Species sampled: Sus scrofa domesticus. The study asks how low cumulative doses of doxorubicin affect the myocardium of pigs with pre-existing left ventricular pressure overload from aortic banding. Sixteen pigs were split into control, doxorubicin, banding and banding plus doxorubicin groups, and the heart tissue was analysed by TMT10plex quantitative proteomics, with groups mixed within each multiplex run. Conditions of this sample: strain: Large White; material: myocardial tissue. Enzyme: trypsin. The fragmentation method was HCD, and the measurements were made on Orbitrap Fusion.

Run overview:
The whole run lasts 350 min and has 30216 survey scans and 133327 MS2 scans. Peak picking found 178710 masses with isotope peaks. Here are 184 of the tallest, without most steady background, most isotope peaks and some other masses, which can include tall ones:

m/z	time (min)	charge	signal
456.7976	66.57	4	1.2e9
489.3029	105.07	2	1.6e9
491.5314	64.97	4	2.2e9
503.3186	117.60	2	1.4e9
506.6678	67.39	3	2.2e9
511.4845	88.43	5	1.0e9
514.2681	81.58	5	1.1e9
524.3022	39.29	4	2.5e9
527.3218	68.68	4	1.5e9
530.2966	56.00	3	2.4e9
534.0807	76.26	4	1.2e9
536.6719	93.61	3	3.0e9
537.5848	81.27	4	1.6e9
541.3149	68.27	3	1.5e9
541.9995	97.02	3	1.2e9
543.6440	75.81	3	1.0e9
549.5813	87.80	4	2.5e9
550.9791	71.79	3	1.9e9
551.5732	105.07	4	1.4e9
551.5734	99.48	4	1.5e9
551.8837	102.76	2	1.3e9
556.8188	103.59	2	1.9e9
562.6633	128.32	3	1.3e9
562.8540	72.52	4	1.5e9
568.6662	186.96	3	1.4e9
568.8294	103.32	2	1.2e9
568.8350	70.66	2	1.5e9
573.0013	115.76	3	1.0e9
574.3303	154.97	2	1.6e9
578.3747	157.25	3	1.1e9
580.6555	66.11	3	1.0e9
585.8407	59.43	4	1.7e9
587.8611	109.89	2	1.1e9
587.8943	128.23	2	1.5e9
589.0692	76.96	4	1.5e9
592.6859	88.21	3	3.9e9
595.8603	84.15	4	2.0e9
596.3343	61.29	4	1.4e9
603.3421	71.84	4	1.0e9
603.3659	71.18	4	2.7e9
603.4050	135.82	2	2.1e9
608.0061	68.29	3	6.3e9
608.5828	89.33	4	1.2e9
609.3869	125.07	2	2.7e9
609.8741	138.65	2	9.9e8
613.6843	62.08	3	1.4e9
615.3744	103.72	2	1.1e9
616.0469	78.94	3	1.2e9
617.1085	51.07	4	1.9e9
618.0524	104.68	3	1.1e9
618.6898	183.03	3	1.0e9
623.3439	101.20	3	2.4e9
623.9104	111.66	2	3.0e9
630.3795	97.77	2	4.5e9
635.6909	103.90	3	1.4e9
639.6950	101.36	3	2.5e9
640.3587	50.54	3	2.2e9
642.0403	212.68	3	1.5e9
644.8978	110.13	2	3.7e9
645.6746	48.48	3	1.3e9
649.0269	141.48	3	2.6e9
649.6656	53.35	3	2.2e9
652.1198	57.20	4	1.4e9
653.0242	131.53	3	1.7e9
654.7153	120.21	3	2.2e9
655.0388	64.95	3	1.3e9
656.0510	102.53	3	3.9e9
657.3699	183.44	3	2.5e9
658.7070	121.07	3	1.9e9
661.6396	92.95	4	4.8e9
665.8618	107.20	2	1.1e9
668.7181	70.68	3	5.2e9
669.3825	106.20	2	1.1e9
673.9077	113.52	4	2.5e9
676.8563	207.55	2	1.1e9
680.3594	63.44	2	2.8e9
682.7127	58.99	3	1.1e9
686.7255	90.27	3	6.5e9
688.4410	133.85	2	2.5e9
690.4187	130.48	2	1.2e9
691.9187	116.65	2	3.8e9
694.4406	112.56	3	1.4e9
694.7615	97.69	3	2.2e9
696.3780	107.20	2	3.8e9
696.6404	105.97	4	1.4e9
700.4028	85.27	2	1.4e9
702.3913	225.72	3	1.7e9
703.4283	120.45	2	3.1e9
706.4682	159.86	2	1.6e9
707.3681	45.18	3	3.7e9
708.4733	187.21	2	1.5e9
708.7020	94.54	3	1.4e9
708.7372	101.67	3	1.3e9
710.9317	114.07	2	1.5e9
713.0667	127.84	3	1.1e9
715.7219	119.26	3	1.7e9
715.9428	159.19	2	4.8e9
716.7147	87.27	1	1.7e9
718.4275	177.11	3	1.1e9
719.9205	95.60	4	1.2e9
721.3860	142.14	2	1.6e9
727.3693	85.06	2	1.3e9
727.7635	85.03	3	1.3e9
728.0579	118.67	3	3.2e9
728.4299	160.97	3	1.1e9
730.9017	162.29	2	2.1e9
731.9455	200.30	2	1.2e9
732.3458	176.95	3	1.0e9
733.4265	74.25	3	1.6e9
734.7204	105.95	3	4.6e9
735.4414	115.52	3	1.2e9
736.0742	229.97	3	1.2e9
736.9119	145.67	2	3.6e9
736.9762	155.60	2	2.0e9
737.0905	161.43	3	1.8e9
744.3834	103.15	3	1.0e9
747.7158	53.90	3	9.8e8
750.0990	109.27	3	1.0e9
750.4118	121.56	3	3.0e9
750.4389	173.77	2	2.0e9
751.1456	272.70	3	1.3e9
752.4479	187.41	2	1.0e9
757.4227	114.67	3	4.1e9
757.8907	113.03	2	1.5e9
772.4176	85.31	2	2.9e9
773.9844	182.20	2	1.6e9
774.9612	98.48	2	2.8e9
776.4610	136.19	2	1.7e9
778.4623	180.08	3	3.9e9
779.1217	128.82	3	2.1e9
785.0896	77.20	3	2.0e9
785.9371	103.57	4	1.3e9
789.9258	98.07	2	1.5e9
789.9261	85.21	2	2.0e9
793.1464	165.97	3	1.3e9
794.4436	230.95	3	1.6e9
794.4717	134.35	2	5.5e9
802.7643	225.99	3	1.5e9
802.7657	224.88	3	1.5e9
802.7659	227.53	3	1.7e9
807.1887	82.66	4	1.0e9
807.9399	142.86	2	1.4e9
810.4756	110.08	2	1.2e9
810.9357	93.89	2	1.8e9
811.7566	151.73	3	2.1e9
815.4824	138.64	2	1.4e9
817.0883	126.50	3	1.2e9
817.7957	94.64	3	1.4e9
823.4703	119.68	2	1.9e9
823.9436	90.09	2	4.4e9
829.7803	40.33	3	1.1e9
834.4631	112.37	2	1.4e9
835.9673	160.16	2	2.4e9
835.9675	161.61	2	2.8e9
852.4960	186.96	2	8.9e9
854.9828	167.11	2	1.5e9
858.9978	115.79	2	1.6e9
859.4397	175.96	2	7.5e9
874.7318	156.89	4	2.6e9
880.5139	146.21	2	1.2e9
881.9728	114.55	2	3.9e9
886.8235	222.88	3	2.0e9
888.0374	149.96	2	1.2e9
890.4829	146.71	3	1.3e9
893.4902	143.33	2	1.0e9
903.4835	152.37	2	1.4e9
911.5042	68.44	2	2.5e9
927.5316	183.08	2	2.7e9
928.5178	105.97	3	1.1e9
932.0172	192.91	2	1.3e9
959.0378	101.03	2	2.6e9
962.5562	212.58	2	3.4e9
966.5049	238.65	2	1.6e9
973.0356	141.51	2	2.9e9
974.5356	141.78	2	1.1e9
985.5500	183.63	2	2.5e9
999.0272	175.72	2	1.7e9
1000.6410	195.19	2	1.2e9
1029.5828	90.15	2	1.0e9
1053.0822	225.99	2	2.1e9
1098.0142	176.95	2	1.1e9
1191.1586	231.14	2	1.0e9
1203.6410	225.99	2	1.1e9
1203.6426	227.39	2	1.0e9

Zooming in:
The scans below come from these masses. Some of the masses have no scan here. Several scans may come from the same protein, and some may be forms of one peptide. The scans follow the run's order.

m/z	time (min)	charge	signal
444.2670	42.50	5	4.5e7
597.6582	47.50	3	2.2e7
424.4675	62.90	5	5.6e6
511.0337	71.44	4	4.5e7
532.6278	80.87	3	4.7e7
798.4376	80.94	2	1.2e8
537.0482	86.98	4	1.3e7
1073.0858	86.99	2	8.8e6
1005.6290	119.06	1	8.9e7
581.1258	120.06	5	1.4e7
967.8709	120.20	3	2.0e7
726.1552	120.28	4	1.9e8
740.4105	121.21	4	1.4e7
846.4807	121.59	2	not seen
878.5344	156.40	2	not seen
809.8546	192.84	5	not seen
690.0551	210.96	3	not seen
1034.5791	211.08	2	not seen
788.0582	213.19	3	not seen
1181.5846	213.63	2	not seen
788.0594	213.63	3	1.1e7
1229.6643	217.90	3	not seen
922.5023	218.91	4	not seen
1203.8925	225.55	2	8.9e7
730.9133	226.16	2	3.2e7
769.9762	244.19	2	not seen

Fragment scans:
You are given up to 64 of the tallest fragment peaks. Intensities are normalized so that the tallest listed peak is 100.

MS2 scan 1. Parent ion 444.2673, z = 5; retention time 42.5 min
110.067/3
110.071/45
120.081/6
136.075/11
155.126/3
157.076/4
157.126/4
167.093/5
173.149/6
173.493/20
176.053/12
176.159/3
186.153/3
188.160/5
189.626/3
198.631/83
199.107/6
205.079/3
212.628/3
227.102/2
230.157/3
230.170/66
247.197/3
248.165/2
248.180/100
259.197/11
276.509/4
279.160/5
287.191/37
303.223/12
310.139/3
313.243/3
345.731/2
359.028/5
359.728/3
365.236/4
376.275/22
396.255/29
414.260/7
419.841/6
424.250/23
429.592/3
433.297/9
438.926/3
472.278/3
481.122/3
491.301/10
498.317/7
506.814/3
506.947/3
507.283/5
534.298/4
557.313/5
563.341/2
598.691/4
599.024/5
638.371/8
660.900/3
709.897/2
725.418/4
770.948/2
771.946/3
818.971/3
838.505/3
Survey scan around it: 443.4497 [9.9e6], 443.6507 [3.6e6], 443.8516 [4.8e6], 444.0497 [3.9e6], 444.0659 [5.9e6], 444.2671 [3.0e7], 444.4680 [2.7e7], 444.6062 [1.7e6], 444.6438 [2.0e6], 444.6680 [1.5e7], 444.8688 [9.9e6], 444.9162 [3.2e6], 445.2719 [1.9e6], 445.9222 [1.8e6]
Sequences that fit: no peptide assigned

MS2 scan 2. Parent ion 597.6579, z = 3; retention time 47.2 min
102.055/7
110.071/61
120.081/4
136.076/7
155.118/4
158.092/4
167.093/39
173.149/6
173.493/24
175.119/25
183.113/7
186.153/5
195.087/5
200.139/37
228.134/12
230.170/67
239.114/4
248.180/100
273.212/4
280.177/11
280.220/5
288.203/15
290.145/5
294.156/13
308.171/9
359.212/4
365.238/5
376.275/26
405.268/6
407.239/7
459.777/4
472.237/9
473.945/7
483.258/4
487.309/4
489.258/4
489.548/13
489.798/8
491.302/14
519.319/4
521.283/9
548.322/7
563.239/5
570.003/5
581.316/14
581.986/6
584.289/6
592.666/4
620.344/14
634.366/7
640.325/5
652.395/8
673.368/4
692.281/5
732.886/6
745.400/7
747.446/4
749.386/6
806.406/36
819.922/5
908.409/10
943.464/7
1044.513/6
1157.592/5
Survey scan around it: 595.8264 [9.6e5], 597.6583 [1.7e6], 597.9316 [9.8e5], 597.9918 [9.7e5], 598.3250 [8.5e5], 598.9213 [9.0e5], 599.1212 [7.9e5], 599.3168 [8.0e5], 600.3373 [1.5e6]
Sequences that fit: unassigned

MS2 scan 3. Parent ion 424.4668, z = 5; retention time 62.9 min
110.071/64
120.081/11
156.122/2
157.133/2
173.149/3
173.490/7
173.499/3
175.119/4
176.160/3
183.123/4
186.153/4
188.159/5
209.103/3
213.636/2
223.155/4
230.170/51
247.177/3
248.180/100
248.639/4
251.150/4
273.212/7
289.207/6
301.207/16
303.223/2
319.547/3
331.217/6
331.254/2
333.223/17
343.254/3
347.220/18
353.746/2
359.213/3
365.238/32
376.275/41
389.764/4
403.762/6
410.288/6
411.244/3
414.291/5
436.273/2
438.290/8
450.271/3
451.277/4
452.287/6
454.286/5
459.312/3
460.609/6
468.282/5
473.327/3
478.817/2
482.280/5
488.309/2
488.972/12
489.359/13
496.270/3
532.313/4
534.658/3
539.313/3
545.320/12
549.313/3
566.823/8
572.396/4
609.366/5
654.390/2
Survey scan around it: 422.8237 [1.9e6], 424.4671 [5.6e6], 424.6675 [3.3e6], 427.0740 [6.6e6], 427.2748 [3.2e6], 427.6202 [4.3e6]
Sequences that fit: no confident match

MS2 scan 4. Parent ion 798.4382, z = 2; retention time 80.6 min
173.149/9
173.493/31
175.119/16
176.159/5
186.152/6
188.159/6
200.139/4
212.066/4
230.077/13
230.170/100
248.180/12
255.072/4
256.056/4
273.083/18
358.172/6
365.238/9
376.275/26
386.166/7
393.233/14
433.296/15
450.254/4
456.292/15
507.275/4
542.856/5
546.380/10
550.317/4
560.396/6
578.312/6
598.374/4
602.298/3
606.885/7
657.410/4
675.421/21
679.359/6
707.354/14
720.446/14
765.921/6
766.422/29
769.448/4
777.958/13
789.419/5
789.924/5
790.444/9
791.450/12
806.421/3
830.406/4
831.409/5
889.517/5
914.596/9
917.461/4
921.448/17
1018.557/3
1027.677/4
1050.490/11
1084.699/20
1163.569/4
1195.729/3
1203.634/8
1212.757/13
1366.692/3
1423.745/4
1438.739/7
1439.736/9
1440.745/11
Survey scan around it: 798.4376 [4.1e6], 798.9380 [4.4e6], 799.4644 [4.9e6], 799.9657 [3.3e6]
Sequences that fit:
1. (tmt)-YGGAEVDELGK(tmt) - 99%
Protein: Phosphatidylethanolamine-binding protein 1 (PEBP1, A0A8D1IYQ4)
Identified fragments:
| m/z | ion |
|---|---|
| 230.170 | cleaved tag |
| 365.238 | a1 |
| 376.275 | y1 |
| 393.233 | b1 |
| 433.296 | y2 |
| 450.254 | b2 |
| 507.275 | b3 |
| 546.380 | y3 |
| 550.317 | a4 |
| 578.312 | b4 |
| 657.410 | y4-H2O |
| 675.421 | y4 |
| 679.359 | a5 |
| 707.354 | b5 |
| 789.924 | precursor-NH3^2+ |
| 790.444 | y5 |
| 806.421 | b6 |
| 889.517 | y6 |
| 921.448 | b7 |
| 1018.557 | y7 |
| 1050.490 | b8 |
| 1163.569 | b9 |
| 1203.634 | y10 |

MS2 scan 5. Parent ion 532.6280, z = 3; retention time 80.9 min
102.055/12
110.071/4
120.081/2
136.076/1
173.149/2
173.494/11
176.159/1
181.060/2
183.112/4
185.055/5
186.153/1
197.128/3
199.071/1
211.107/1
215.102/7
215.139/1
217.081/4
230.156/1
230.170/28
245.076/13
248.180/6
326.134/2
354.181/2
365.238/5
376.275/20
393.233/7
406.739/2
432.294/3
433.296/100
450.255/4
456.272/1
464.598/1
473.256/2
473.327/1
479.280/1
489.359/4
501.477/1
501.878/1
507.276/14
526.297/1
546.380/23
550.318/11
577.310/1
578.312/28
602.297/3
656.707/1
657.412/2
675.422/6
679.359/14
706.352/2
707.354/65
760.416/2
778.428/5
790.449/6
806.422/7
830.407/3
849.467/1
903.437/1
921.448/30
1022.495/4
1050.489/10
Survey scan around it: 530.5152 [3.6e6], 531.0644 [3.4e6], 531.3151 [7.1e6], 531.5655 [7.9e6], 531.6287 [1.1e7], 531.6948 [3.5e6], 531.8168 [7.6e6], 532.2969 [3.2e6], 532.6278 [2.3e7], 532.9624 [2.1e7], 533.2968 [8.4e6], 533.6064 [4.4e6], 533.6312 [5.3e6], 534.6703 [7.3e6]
The same neutral mass as scan 4, in a different charge state and at about the same time. Recurring here: scan 4's b6, b7, b8, y1, y2, y3, y4 and y5.
Sequences that fit:
1. (tmt)-YGGAEVDELGK(tmt) - 99%
Protein: Phosphatidylethanolamine-binding protein 1 (PEBP1, A0A8D1IYQ4)
Identified fragments:
| m/z | ion |
|---|---|
| 102.055 | Imm-E |
| 136.076 | Imm-Y |
| 215.102 | int(VD) |
| 217.081 | int(DE-CO) |
| 230.170 | cleaved tag |
| 245.076 | int(DE) |
| 365.238 | a1 |
| 376.275 | y1 |
| 393.233 | b1 |
| 433.296 | y2 |
| 450.255 | b2 |
| 479.280 | a3 |
| 507.276 | b3 |
| 546.380 | y3 |
| 550.318 | a4 |
| 578.312 | b4 |
| 657.412 | y4-H2O |
| 675.422 | y4 |
| 679.359 | a5 |
| 707.354 | b5 |
| 778.428 | a6 |
| 790.449 | y5 |
| 806.422 | b6 |
| 903.437 | b7-H2O |
| 921.448 | b7 |
| 1022.495 | a8 |
| 1050.489 | b8 |

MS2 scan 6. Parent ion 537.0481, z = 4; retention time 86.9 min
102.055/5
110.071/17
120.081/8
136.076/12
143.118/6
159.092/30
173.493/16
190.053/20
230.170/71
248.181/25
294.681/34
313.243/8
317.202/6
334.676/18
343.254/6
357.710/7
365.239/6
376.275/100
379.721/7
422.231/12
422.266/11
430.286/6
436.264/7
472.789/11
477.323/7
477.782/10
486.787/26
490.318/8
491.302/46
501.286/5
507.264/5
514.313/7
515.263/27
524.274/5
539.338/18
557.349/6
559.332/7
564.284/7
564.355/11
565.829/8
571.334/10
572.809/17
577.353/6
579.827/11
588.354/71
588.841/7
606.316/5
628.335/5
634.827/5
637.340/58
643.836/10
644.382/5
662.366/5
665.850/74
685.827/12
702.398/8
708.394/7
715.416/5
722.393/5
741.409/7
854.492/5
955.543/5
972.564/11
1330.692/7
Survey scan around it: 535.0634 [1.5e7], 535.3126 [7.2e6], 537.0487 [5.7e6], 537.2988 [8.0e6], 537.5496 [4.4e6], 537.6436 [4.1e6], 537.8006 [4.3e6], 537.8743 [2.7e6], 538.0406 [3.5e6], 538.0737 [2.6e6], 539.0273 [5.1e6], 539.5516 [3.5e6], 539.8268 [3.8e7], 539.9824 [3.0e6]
Sequences that fit:
1. (tmt)-SRPTSITWDGLNPDK(tmt) - 99%
Protein: Phosphatidylethanolamine-binding protein 1 (PEBP1, A0A8D1IYQ4)
Identified fragments:
| m/z | ion |
|---|---|
| 159.092 | Imm-W |
| 230.170 | cleaved tag |
| 294.681 | y3^2+ |
| 317.202 | b1 |
| 376.275 | y1 |
| 379.721 | b5^2+ |
| 436.264 | b6^2+ |
| 477.782 | b7-H2O^2+ |
| 486.787 | b7^2+ |
| 491.302 | y2 |
| 571.334 | y3-NH3 |
| 579.827 | b8^2+ |
| 588.354 | y3 |
| 628.335 | b9-H2O^2+ |
| 637.340 | b9^2+ |
| 665.850 | b10^2+ |
| 702.398 | y4 |
| 722.393 | b11^2+ |
| 741.409 | b5-NH3 |
| 854.492 | b6-NH3 |
| 955.543 | b7-NH3 |
| 972.564 | b7 |
| 1330.692 | b10 |

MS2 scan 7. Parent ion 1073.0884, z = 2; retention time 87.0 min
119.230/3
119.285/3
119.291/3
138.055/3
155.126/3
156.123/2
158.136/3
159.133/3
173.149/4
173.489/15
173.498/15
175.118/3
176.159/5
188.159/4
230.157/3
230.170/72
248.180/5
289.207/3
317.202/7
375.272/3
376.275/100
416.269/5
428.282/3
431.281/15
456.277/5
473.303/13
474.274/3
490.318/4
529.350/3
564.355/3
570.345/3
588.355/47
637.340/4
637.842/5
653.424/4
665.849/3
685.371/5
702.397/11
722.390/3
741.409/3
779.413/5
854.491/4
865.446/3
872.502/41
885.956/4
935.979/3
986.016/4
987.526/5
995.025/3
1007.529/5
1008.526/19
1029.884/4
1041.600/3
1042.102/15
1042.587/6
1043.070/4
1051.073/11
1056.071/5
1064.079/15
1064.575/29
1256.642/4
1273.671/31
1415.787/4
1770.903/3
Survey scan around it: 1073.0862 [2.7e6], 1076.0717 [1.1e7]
The same neutral mass as scan 6, in a different charge state and at about the same time. Recurring here: that scan's b1, b9^2+, b10^2+, b11^2+, y1, y3 and y4.
Sequences that fit:
1. (tmt)-SRPTSITWDGLNPDK(tmt) - 99%
Protein: Phosphatidylethanolamine-binding protein 1 (PEBP1, A0A8D1IYQ4)
Identified fragments:
| m/z | ion |
|---|---|
| 230.170 | cleaved tag |
| 289.207 | a1 |
| 317.202 | b1 |
| 376.275 | y1 |
| 456.277 | b2-NH3 |
| 473.303 | b2 |
| 474.274 | y2-NH3 |
| 570.345 | y3-H2O |
| 588.355 | y3 |
| 637.340 | b9^2+ |
| 637.842 | b9^2+ 13C |
| 665.849 | b10^2+ |
| 685.371 | y4-NH3 |
| 702.397 | y4 |
| 722.390 | b11^2+ |
| 741.409 | b5-NH3 |
| 779.413 | b12^2+ |
| 854.491 | b6-NH3 |
| 872.502 | y6 |
| 987.526 | y7 |
| 1064.079 | precursor-H2O^2+ |
| 1064.575 | precursor-NH3^2+ |
| 1256.642 | b9-NH3 |
| 1273.671 | b9 |

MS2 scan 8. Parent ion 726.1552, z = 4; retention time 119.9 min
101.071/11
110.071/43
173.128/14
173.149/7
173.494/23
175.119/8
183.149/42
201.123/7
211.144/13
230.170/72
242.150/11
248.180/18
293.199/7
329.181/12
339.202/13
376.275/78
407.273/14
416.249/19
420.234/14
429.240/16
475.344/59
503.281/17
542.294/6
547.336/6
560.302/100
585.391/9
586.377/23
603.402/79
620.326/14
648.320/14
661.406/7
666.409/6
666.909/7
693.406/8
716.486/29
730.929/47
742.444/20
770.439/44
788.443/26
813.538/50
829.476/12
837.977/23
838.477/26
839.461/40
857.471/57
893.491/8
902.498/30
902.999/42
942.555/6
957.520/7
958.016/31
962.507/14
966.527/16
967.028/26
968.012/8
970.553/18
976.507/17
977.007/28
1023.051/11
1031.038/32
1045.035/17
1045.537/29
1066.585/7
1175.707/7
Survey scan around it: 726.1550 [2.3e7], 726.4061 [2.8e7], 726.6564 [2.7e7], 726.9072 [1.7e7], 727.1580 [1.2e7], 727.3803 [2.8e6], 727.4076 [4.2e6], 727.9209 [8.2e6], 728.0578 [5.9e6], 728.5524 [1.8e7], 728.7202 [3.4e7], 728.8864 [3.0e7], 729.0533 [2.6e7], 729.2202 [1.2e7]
Sequences that fit:
1. (tmt)-WSGPLSLQEVDERPQHPLQVK(tmt) - 99%
Protein: Phosphatidylethanolamine-binding protein 1 (PEBP1, A0A8D1IYQ4)
Identified fragments:
| m/z | ion |
|---|---|
| 101.071 | Imm-Q |
| 110.071 | Imm-H |
| 173.128 | int(LS-CO) |
| 183.149 | int(PL-CO) |
| 201.123 | int(LS) |
| 211.144 | int(PL) |
| 230.170 | cleaved tag |
| 242.150 | int(LQ) |
| 329.181 | int(SLQ) |
| 339.202 | int(PLQ) |
| 376.275 | y1 |
| 407.273 | y5^2+ |
| 416.249 | b1 |
| 475.344 | y2 |
| 503.281 | b2 |
| 542.294 | b3-H2O |
| 560.302 | b3 |
| 585.391 | y3-H2O |
| 586.377 | y3-NH3 |
| 603.402 | y3 |
| 666.409 | y9^2+ |
| 666.909 | y9^2+ 13C |
| 716.486 | y4 |
| 730.929 | y10^2+ |
| 742.444 | a5 |
| 770.439 | b5 |
| 788.443 | y11^2+ |
| 813.538 | y5 |
| 829.476 | a6 |
| 837.977 | y12^2+ |
| 838.477 | y12^2+ 13C |
| 839.461 | b6-H2O |
| 857.471 | b6 |
| 893.491 | y13-H2O^2+ |
| 902.498 | y13^2+ |
| 902.999 | y13^2+ 13C |
| 942.555 | a7 |
| 957.520 | y14-H2O^2+ |
| 958.016 | y14-NH3^2+ |
| 966.527 | y14^2+ |
| 967.028 | y14^2+ 13C |
| 970.553 | b7 |
| 976.507 | b15^2+ |
| 977.007 | b15^2+ 13C |
| 1045.035 | b16^2+ |
| 1045.537 | b16^2+ 13C |
| 1066.585 | y16^2+ |
| 1175.707 | y8 |

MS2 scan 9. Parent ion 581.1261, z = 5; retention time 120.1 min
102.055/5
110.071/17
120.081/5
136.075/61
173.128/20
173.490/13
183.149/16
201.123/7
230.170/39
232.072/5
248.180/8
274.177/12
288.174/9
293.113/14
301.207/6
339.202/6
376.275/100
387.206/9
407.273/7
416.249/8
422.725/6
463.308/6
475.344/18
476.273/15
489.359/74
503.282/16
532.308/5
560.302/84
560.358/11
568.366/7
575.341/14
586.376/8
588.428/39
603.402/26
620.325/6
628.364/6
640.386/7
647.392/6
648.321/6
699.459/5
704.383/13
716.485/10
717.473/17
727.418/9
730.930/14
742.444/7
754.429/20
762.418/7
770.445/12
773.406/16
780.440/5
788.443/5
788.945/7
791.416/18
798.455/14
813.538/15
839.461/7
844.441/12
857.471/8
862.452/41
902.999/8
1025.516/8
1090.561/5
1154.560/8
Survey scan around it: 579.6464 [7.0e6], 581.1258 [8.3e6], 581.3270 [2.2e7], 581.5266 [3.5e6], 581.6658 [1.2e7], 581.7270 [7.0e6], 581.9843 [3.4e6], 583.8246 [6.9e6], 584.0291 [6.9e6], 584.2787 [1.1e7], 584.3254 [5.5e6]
The same neutral mass as scan 8, at another charge and at about the same time. Shared peaks include scan 8's y1, y2, y3, y4, y5, y5^2+, y10^2+ and y11^2+.
Sequences that fit:
1. (tmt)-WSGPLSLQEVDERPQHPLQVK(tmt) - 99%
Protein: Phosphatidylethanolamine-binding protein 1 (PEBP1, A0A8D1IYQ4)
Identified fragments:
| m/z | ion |
|---|---|
| 102.055 | Imm-E |
| 110.071 | Imm-H |
| 230.170 | cleaved tag |
| 339.202 | int(PLQ) |
| 376.275 | y1 |
| 407.273 | y5^2+ |
| 416.249 | b1 |
| 475.344 | y2 |
| 503.282 | b2 |
| 532.308 | a3 |
| 560.302 | b3 |
| 586.376 | y3-NH3 |
| 603.402 | y3 |
| 699.459 | y4-NH3 |
| 716.485 | y4 |
| 730.930 | y10^2+ |
| 742.444 | a5 |
| 770.445 | b5 |
| 788.443 | y11^2+ |
| 788.945 | y11^2+ 13C |
| 813.538 | y5 |
| 839.461 | b6-H2O |
| 857.471 | b6 |
Likely also present: (tmt)-M(ox)VVESAYEVIK(tmt) [z=3] - b2 476.273, y2 489.359, b3 575.341, y3 588.428, b4 704.383, y4 717.473, b5 791.416, b6 862.452, b7 1025.516, b8 1154.560

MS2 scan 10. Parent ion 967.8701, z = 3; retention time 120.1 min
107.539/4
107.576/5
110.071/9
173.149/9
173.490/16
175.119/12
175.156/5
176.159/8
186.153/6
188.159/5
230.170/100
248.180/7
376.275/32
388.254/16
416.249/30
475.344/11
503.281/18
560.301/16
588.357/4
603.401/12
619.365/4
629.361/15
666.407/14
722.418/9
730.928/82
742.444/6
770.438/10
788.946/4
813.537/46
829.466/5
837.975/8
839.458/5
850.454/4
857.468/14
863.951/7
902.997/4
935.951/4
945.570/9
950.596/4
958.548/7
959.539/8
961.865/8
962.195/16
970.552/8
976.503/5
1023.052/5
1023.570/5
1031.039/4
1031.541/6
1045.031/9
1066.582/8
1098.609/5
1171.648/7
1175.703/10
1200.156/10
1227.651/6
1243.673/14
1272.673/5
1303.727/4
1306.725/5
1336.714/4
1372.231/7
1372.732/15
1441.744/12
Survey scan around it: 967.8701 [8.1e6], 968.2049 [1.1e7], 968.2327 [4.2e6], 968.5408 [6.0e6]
Same neutral mass as scan 8, in a different charge state and at about the same time. Recurring here: scan 8's y2, y3, y5, y8, y9^2+, y10^2+, y12^2+ and y16^2+.
Sequences that fit:
1. (tmt)-WSGPLSLQEVDERPQHPLQVK(tmt) - 99%
Protein: Phosphatidylethanolamine-binding protein 1 (PEBP1, A0A8D1IYQ4)
Identified fragments:
| m/z | ion |
|---|---|
| 110.071 | Imm-H |
| 230.170 | cleaved tag |
| 376.275 | y1 |
| 388.254 | a1 |
| 416.249 | b1 |
| 475.344 | y2 |
| 503.281 | b2 |
| 560.301 | b3 |
| 588.357 | y8^2+ |
| 603.401 | y3 |
| 666.407 | y9^2+ |
| 722.418 | y10-NH3^2+ |
| 730.928 | y10^2+ |
| 742.444 | a5 |
| 770.438 | b5 |
| 813.537 | y5 |
| 829.466 | y12-NH3^2+ |
| 837.975 | y12^2+ |
| 839.458 | b6-H2O |
| 857.468 | b6 |
| 863.951 | b13^2+ |
| 950.596 | y6 |
| 961.865 | precursor-H2O^3+ |
| 962.195 | precursor-NH3^3+ |
| 970.552 | b7 |
| 976.503 | b15^2+ |
| 1045.031 | b16^2+ |
| 1066.582 | y16^2+ |
| 1098.609 | b8 |
| 1171.648 | y18^2+ |
| 1175.703 | y8 |
| 1200.156 | y19^2+ |
| 1227.651 | b9 |
| 1243.673 | y20^2+ |
| 1441.744 | b11 |

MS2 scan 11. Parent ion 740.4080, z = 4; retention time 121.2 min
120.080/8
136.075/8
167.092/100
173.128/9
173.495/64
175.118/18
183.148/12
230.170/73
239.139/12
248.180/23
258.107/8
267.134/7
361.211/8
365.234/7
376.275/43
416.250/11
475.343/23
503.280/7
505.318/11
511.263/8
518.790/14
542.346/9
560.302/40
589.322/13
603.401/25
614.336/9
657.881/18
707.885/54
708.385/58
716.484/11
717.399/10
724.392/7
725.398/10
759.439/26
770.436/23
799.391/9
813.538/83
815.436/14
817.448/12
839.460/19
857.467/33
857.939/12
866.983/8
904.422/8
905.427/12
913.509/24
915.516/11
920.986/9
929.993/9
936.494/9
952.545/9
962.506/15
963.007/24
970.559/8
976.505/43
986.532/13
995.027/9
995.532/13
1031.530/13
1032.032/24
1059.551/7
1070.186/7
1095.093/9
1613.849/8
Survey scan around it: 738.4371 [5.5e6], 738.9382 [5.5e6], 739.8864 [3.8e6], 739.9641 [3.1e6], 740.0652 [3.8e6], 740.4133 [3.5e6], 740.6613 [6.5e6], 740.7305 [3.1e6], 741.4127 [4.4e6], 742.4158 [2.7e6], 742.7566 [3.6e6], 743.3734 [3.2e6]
Compared with scan 9, this peptide measures about 57.01 Da heavier. Recurring here: that scan's b3, b5, b6, y1, y2, y3, y4 and y5. Moved by the same mass, divided by the ion's charge: that scan's y10^2+ to 759.439.
Sequences that fit:
1. (tmt)-WSGPLSLQEVDERPQH(cam)PLQVK(tmt) - 75%
Protein: Phosphatidylethanolamine-binding protein 1 (PEBP1, A0A8D1IYQ4), if the peptide is right
Identified fragments:
| m/z | ion |
|---|---|
| 230.170 | cleaved tag |
| 376.275 | y1 |
| 416.250 | b1 |
| 475.343 | y2 |
| 503.280 | b2 |
| 511.263 | int(ERPQ) |
| 560.302 | b3 |
| 603.401 | y3 |
| 716.484 | y4 |
| 759.439 | y10^2+ |
| 770.436 | b5 |
| 813.538 | y5 |
| 839.460 | b6-H2O |
| 857.467 | b6 |
| 952.545 | b7-H2O |
| 970.559 | b7 |
| 976.505 | b15^2+ |
| 986.532 | y14-NH3^2+ |
| 995.027 | y14^2+ |
| 995.532 | y14^2+ 13C |
| 1095.093 | y16^2+ |

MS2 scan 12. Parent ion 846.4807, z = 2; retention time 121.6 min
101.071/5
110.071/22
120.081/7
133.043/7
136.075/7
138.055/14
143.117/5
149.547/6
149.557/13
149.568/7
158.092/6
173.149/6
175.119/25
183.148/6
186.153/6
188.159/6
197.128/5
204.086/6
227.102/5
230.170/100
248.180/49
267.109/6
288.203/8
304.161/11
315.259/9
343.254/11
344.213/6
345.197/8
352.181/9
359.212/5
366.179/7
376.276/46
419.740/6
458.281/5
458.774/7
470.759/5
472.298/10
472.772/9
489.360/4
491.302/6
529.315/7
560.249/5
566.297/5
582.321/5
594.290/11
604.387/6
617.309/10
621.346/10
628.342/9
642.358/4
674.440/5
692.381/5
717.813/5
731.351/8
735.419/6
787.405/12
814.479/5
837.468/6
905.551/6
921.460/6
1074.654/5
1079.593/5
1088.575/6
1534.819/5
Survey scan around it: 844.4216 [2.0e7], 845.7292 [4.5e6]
Sequences that fit:
1. (tmt)-IEAEDTSLLDK(tmt) - 99%
Protein: Apolipoprotein C-III (APOC3, P27917)
Identified fragments:
| m/z | ion |
|---|---|
| 230.170 | cleaved tag |
| 315.259 | a1 |
| 343.254 | b1 |
| 376.276 | y1 |
| 472.298 | b2 |
| 491.302 | y2 |
| 604.387 | y3 |
| 787.405 | b5 |
| 837.468 | precursor-H2O^2+ |
| 905.551 | y6 |
| 1088.575 | b8 |

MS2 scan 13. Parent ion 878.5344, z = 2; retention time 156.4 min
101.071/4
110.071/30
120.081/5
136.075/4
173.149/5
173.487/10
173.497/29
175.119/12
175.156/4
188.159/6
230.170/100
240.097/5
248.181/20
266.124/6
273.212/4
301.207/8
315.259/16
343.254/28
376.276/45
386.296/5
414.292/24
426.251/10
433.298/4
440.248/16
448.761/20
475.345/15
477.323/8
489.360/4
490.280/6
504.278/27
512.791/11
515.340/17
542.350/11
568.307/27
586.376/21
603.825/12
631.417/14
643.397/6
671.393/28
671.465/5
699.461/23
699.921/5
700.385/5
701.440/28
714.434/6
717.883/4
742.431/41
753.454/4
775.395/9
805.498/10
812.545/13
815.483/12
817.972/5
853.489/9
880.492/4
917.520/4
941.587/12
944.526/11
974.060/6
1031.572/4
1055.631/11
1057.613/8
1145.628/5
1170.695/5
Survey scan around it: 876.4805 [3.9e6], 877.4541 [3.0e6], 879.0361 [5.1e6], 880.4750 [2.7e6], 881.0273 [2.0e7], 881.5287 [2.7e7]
Sequences that fit:
1. (tmt)-LATALLENPEVK(tmt) - 99%
Protein: Aminomethyltransferase (AMT, A0A8D0TL78)
Identified fragments:
| m/z | ion |
|---|---|
| 230.170 | cleaved tag |
| 315.259 | a1 |
| 343.254 | b1 |
| 376.276 | y1 |
| 386.296 | a2 |
| 414.292 | b2 |
| 475.345 | y2 |
| 515.340 | b3 |
| 586.376 | b4 |
| 671.465 | a5 |
| 699.461 | b5 |
| 701.440 | y4 |
| 812.545 | b6 |
| 815.483 | y5 |
| 941.587 | b7 |
| 944.526 | y6 |
| 1055.631 | b8 |
| 1057.613 | y7 |
| 1170.695 | y8 |

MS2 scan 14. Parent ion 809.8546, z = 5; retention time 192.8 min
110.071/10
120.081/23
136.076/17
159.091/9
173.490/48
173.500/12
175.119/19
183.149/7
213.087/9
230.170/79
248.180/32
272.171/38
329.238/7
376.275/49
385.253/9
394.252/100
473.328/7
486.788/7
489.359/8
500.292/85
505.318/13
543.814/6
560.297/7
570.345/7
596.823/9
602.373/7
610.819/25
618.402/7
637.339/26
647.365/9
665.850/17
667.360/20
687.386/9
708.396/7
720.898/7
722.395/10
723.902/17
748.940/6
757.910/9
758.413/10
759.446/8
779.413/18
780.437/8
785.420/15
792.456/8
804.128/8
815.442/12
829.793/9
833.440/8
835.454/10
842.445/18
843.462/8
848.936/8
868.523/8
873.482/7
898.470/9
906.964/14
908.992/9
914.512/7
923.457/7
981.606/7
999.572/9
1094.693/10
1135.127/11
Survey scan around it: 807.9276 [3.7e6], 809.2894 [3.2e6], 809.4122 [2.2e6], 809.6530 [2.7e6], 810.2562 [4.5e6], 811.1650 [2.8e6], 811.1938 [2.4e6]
Sequences that fit:
1. (tmt)-SRPTSITWDGLNPDK(tmt)LYTLVLTDPDAPSRK(tmt) isolated at M+1 - 90%
Protein: Phosphatidylethanolamine-binding protein 1 (PEBP1, A0A8D1IYQ4)
Identified fragments:
| m/z | ion |
|---|---|
| 136.076 | Imm-Y |
| 159.091 | Imm-W |
| 230.170 | cleaved tag |
| 376.275 | y1 |
| 394.252 | y5^2+ |
| 486.788 | b7^2+ |
| 500.292 | y7^2+ |
| 570.345 | int(PDK(tmt)) |
| 637.339 | b9^2+ |
| 665.850 | b10^2+ |
| 722.395 | b11^2+ |
| 779.413 | b12^2+ |
| 835.454 | b18^3+ |
| 999.572 | y7 |

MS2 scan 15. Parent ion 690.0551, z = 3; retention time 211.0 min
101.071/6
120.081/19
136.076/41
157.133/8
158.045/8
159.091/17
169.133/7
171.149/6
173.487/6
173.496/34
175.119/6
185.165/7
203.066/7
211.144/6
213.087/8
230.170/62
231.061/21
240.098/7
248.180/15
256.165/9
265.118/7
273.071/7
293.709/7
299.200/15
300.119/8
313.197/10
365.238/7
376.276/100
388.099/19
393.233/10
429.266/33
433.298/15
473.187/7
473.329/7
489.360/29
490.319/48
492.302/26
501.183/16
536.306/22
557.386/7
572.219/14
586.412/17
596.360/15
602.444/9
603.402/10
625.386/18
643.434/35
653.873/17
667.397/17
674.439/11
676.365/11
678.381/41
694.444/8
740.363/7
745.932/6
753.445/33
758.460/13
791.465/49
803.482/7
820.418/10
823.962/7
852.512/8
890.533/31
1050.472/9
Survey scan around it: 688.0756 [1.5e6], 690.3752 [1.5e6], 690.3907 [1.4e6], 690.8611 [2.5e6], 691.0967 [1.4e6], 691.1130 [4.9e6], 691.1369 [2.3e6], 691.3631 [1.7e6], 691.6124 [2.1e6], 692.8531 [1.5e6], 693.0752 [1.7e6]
Sequences that fit:
1. (tmt)-YVWLVYEQDGPLK(tmt) - 99%
Protein: Phosphatidylethanolamine-binding protein 1 (PEBP1, A0A8D1IYQ4)
Identified fragments:
| m/z | ion |
|---|---|
| 101.071 | Imm-Q |
| 136.076 | Imm-Y |
| 159.091 | Imm-W |
| 230.170 | cleaved tag |
| 293.709 | y3^2+ |
| 365.238 | a1 |
| 376.276 | y1 |
| 393.233 | b1 |
| 489.360 | y2 |
| 492.302 | b2 |
| 586.412 | y3 |
| 643.434 | y4 |
| 678.381 | b3 |
| 758.460 | y5 |
| 791.465 | b4 |
| 890.533 | b5 |
Likely also present: (tmt)-AQPVQVAEGSEPDSFWEALGGK(tmt) [z=4] - b2 429.266, y2 433.298, y3 490.319, y4 603.402, b4 625.386, y5 674.439, b5 753.445, y6 803.482, b6 852.512

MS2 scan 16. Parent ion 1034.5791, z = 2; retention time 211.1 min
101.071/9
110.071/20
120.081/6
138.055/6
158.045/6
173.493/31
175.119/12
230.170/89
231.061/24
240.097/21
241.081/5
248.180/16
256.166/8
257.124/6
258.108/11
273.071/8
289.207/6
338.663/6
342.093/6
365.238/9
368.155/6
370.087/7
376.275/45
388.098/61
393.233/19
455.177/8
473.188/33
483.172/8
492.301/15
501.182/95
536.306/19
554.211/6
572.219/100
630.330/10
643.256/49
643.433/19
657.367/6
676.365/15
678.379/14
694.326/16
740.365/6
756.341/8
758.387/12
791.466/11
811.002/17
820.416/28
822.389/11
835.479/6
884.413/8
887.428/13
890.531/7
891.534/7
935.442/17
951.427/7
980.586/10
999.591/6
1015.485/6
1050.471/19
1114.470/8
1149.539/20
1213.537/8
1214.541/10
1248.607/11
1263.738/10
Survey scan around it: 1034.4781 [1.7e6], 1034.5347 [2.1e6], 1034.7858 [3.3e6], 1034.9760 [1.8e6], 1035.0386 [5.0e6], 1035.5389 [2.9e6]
The same neutral mass as scan 15, at another charge and at about the same time. The peaks in common include that scan's b1, b2, b3, b4, b5, y1 and y4.
Sequences that fit:
1. (tmt)-YVWLVYEQDGPLK(tmt) - 90%
Protein: Phosphatidylethanolamine-binding protein 1 (PEBP1, A0A8D1IYQ4)
Identified fragments:
| m/z | ion |
|---|---|
| 101.071 | Imm-Q |
| 230.170 | cleaved tag |
| 365.238 | a1 |
| 376.275 | y1 |
| 393.233 | b1 |
| 492.301 | b2 |
| 643.433 | y4 |
| 678.379 | b3 |
| 791.466 | b4 |
| 890.531 | b5 |
| 891.534 | b5 13C |

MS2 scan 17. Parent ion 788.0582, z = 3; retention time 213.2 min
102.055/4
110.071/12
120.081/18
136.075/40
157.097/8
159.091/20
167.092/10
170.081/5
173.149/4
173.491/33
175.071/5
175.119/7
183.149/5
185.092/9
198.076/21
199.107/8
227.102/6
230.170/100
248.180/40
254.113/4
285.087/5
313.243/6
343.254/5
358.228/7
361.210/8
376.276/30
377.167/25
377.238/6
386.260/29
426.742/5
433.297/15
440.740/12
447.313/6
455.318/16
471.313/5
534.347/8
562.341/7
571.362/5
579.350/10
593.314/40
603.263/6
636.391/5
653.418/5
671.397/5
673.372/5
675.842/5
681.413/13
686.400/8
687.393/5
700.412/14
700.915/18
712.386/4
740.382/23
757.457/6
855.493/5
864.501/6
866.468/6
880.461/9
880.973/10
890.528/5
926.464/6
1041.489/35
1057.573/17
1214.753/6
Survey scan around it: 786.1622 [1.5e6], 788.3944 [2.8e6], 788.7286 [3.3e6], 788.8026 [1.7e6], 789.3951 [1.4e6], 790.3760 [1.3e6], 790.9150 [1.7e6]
Sequences that fit:
1. (tmt)-FTDFWDYTPK(tmt)PEPSSS - 99%
Protein: Apolipoprotein C-III (APOC3, P27917)
Identified fragments:
| m/z | ion |
|---|---|
| 102.055 | Imm-E |
| 120.081 | Imm-F |
| 136.075 | Imm-Y |
| 159.091 | Imm-W |
| 175.071 | y2-H2O |
| 230.170 | cleaved tag |
| 377.167 | y4 |
| 377.238 | b1 |
| 593.314 | b3 |
| 603.263 | y6 |
| 653.418 | int(TPK(tmt)P) |
| 681.413 | int(PK(tmt)PE) |
| 712.386 | a4 |
| 740.382 | b4 |
| 880.461 | b10^2+ |
| 926.464 | b5 |
| 1041.489 | b6 |
| 1057.573 | y8 |

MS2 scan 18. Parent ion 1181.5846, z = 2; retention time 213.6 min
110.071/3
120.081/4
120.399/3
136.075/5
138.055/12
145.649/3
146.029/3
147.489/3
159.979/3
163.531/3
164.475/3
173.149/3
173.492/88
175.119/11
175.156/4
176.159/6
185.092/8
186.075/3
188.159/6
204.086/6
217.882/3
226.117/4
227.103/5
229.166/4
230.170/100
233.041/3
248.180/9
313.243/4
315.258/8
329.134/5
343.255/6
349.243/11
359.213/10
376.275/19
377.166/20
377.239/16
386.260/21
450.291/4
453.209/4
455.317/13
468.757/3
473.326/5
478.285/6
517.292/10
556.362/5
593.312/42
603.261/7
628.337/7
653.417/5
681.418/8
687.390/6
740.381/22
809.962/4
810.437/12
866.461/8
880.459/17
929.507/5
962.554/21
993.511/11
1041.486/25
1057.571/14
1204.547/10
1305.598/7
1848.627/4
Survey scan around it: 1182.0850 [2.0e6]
The same neutral mass as scan 17, in a different charge state and at about the same time. The peaks in common include scan 17's b1, b3, b4, b6, b10^2+, y4, y6 and y8.
Sequences that fit:
1. (tmt)-FTDFWDYTPK(tmt)PEPSSS - 99%
Protein: Apolipoprotein C-III (APOC3, P27917)
Identified fragments:
| m/z | ion |
|---|---|
| 120.081 | Imm-F |
| 136.075 | Imm-Y |
| 230.170 | cleaved tag |
| 349.243 | a1 |
| 377.166 | y4 |
| 377.239 | b1 |
| 450.291 | a2 |
| 478.285 | b2 |
| 556.362 | int(TPK(tmt)) |
| 593.312 | b3 |
| 603.261 | y6 |
| 653.417 | int(TPK(tmt)P) |
| 740.381 | b4 |
| 880.459 | b10^2+ |
| 993.511 | b12^2+ |
| 1041.486 | b6 |
| 1057.571 | y8 |
| 1204.547 | b7 |
| 1305.598 | b8 |

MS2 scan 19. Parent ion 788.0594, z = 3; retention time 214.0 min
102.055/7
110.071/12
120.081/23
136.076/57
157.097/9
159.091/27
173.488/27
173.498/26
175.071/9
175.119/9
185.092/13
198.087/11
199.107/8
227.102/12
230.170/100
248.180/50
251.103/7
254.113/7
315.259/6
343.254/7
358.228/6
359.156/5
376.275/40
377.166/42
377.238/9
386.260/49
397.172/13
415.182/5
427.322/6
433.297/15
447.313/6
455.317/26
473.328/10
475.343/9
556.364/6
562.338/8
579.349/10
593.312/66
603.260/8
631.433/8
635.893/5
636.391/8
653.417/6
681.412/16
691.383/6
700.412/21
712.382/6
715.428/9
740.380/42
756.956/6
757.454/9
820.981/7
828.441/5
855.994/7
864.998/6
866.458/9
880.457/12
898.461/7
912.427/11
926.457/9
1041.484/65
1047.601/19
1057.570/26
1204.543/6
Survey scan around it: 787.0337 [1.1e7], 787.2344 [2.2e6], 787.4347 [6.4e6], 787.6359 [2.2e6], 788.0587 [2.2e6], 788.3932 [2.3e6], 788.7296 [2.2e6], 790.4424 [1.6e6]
The same neutral mass as scan 18, at another charge and at about the same time. Recurring here: that scan's b3, b4, b6, b7, b10^2+, y4, y6 and y8.
Sequences that fit:
1. (tmt)-FTDFWDYTPK(tmt)PEPSSS - 99%
Protein: Apolipoprotein C-III (APOC3, P27917)
Identified fragments:
| m/z | ion |
|---|---|
| 102.055 | Imm-E |
| 120.081 | Imm-F |
| 136.076 | Imm-Y |
| 159.091 | Imm-W |
| 175.071 | y2-H2O |
| 230.170 | cleaved tag |
| 359.156 | y4-H2O |
| 377.166 | y4 |
| 377.238 | b1 |
| 556.364 | int(TPK(tmt)) |
| 593.312 | b3 |
| 603.260 | y6 |
| 653.417 | int(TPK(tmt)P) |
| 681.412 | int(PK(tmt)PE) |
| 712.382 | a4 |
| 740.380 | b4 |
| 880.457 | b10^2+ |
| 898.461 | a5 |
| 926.457 | b5 |
| 1041.484 | b6 |
| 1057.570 | y8 |
| 1204.543 | b7 |

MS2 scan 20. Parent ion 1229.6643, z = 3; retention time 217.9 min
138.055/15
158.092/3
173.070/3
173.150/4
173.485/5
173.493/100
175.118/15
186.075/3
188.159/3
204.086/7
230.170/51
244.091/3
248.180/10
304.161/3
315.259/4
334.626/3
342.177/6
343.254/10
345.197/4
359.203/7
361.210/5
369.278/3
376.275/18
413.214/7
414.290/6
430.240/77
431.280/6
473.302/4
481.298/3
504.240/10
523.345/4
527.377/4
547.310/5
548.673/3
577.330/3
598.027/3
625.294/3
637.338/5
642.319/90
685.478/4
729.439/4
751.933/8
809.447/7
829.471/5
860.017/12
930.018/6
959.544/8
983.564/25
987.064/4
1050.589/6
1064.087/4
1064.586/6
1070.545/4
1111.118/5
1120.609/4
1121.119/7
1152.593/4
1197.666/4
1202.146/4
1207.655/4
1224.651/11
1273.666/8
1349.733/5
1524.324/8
Against scan 7, this peptide measures about 1541.81 Da heavier. The peaks in common include that scan's b2, b9 and b9^2+.
Sequences that fit:
1. (tmt)-SRPTSITWDGLNPDK(tmt)LYTLVLTDPDAPSR - 90%
Protein: Phosphatidylethanolamine-binding protein 1 (PEBP1, A0A8D1IYQ4)
Identified fragments:
| m/z | ion |
|---|---|
| 158.092 | y1-NH3 |
| 175.118 | y1 |
| 230.170 | cleaved tag |
| 342.177 | y3-NH3 |
| 359.203 | y3 |
| 413.214 | y4-NH3 |
| 430.240 | y4 |
| 473.302 | b2 |
| 625.294 | y6-NH3 |
| 637.338 | b9^2+ |
| 642.319 | y6 |
| 959.544 | y15^2+ |
| 1064.087 | b15^2+ |
| 1064.586 | b15^2+ 13C |
| 1070.545 | y10 |
| 1202.146 | b17^2+ |
| 1207.655 | y20^2+ |
| 1273.666 | b9 |

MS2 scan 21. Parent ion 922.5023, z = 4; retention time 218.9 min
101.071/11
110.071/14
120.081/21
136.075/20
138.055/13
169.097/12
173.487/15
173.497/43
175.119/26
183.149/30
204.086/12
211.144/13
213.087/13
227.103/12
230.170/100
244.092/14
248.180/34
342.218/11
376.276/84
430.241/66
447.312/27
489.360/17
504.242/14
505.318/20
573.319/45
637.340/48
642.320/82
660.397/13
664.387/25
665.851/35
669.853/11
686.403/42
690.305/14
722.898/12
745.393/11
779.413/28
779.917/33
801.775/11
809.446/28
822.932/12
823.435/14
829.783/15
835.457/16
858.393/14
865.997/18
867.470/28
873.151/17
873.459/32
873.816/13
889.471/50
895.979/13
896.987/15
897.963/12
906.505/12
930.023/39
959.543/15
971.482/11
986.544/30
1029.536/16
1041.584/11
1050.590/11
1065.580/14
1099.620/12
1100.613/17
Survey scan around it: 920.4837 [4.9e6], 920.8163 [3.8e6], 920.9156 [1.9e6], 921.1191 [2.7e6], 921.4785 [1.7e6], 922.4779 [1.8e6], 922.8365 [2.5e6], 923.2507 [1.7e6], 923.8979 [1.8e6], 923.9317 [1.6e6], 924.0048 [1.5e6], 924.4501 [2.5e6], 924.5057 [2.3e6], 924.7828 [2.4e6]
Same neutral mass as scan 20, in a different charge state. Recurring here: scan 20's b9^2+, y1, y4, y6 and y15^2+.
Sequences that fit:
1. (tmt)-SRPTSITWDGLNPDK(tmt)LYTLVLTDPDAPSR - 90%
Protein: Phosphatidylethanolamine-binding protein 1 (PEBP1, A0A8D1IYQ4)
Identified fragments:
| m/z | ion |
|---|---|
| 136.075 | Imm-Y |
| 175.119 | y1 |
| 230.170 | cleaved tag |
| 430.241 | y4 |
| 637.340 | b9^2+ |
| 642.320 | y6 |
| 665.851 | b10^2+ |
| 779.413 | b12^2+ |
| 779.917 | b12^2+ 13C |
| 801.775 | b17^3+ |
| 835.457 | b18^3+ |
| 858.393 | y8 |
| 873.151 | b19^3+ |
| 959.543 | y15^2+ |
| 971.482 | y9 |
| 1065.580 | y17^2+ |

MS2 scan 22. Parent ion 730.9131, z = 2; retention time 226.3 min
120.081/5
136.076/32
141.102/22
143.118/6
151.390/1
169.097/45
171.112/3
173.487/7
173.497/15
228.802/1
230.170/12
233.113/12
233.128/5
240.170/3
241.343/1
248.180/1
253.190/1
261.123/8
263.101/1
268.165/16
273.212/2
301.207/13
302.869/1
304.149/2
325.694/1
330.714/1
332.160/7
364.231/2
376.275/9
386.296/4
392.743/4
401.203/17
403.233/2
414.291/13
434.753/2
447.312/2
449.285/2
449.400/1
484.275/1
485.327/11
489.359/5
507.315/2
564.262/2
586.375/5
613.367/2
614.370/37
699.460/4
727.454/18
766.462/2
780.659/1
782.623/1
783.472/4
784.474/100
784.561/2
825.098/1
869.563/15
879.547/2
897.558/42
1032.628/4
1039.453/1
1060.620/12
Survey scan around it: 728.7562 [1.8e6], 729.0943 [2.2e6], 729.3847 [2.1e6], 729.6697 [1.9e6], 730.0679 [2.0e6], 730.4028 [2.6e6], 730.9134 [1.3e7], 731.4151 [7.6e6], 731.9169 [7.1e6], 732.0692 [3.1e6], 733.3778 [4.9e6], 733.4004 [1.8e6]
Sequences that fit:
1. (tmt)-LAAENPEMK(tmt) - 50%
Protein: Sorting nexin-31 (A0A8D0PYX5), if the peptide is right
Identified fragments:
| m/z | ion |
|---|---|
| 230.170 | cleaved tag |
| 376.275 | y1 |
| 386.296 | a2 |
| 414.291 | b2 |
| 485.327 | b3 |
| 507.315 | y2 |
| 586.375 | a4 |
| 614.370 | b4 |

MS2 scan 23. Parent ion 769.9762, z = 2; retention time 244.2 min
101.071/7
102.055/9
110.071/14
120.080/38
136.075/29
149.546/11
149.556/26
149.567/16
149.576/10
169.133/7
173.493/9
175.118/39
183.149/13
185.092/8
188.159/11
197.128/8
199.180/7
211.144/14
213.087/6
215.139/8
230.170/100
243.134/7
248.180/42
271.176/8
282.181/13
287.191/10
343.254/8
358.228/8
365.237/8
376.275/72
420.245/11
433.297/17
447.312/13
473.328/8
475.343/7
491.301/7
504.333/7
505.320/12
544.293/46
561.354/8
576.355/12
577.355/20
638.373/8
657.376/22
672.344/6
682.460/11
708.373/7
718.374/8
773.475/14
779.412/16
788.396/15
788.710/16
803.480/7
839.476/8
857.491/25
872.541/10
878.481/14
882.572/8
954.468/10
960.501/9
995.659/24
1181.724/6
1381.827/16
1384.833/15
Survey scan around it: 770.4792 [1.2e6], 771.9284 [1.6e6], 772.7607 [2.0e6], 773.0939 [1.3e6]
Sequences that fit:
1. (tmt)-GAADLLSPLALLR - 99%
Protein: Major facilitator superfamily domain containing 10 (A0A8D0MWU5)
Identified fragments:
| m/z | ion |
|---|---|
| 175.118 | y1 |
| 230.170 | cleaved tag |
| 271.176 | y2-NH3 |
| 282.181 | int(PLA) |
| 287.191 | b1 |
| 358.228 | b2 |
| 544.293 | b4 |
| 657.376 | b5 |
| 682.460 | y6 |
| 839.476 | b7-H2O |
| 857.491 | b7 |
| 882.572 | y8 |
| 995.659 | y9 |
| 1181.724 | y11 |

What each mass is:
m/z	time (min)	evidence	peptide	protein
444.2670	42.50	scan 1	no label	-
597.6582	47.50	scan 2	no label	-
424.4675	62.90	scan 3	no label	-
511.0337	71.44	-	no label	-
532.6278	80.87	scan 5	(tmt)-YGGAEVDELGK(tmt)	PEBP1
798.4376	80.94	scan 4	(tmt)-YGGAEVDELGK(tmt)	PEBP1
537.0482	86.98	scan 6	(tmt)-SRPTSITWDGLNPDK(tmt)	PEBP1
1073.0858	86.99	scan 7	(tmt)-SRPTSITWDGLNPDK(tmt)	PEBP1
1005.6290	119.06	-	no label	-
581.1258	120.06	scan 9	(tmt)-WSGPLSLQEVDERPQHPLQVK(tmt)	PEBP1
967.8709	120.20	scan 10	(tmt)-WSGPLSLQEVDERPQHPLQVK(tmt)	PEBP1
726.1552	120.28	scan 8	(tmt)-WSGPLSLQEVDERPQHPLQVK(tmt)	PEBP1
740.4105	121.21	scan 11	(tmt)-WSGPLSLQEVDERPQH(cam)PLQVK(tmt) (uncertain)	PEBP1, if the peptide is right
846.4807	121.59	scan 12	(tmt)-IEAEDTSLLDK(tmt)	APOC3
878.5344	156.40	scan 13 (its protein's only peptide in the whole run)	(tmt)-LATALLENPEVK(tmt)	AMT (rests on one peptide)
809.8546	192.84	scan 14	(tmt)-SRPTSITWDGLNPDK(tmt)LYTLVLTDPDAPSRK(tmt) isolated at M+1	PEBP1
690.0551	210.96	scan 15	(tmt)-YVWLVYEQDGPLK(tmt)	PEBP1
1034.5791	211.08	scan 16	(tmt)-YVWLVYEQDGPLK(tmt)	PEBP1
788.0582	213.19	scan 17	(tmt)-FTDFWDYTPK(tmt)PEPSSS	APOC3
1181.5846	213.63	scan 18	(tmt)-FTDFWDYTPK(tmt)PEPSSS	APOC3
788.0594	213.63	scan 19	(tmt)-FTDFWDYTPK(tmt)PEPSSS	APOC3
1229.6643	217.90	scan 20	(tmt)-SRPTSITWDGLNPDK(tmt)LYTLVLTDPDAPSR	PEBP1
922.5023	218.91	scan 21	(tmt)-SRPTSITWDGLNPDK(tmt)LYTLVLTDPDAPSR	PEBP1
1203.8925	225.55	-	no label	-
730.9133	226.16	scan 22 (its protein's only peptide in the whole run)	(tmt)-LAAENPEMK(tmt) (only a guess)	Sorting nexin-31 (A0A8D0PYX5), if the peptide is right (rests on one peptide)
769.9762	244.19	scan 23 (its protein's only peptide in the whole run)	(tmt)-GAADLLSPLALLR	Major facilitator superfamily domain containing 10 (A0A8D0MWU5) (rests on one peptide)

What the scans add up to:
- Scans 4, 5, 6, 7, 8, 9, 10, 14, 15, 16, 20 and 21: 6 peptides of Phosphatidylethanolamine-binding protein 1 (PEBP1, A0A8D1IYQ4). These scans cover residues 8-39, 48-77 and 120-132 of its 187 residues. Scan 11 may belong here too.
- Scans 12, 17, 18 and 19: 2 peptides of Apolipoprotein C-III (APOC3, P27917). These scans cover residues 21-31 and 81-96 of its 96 residues.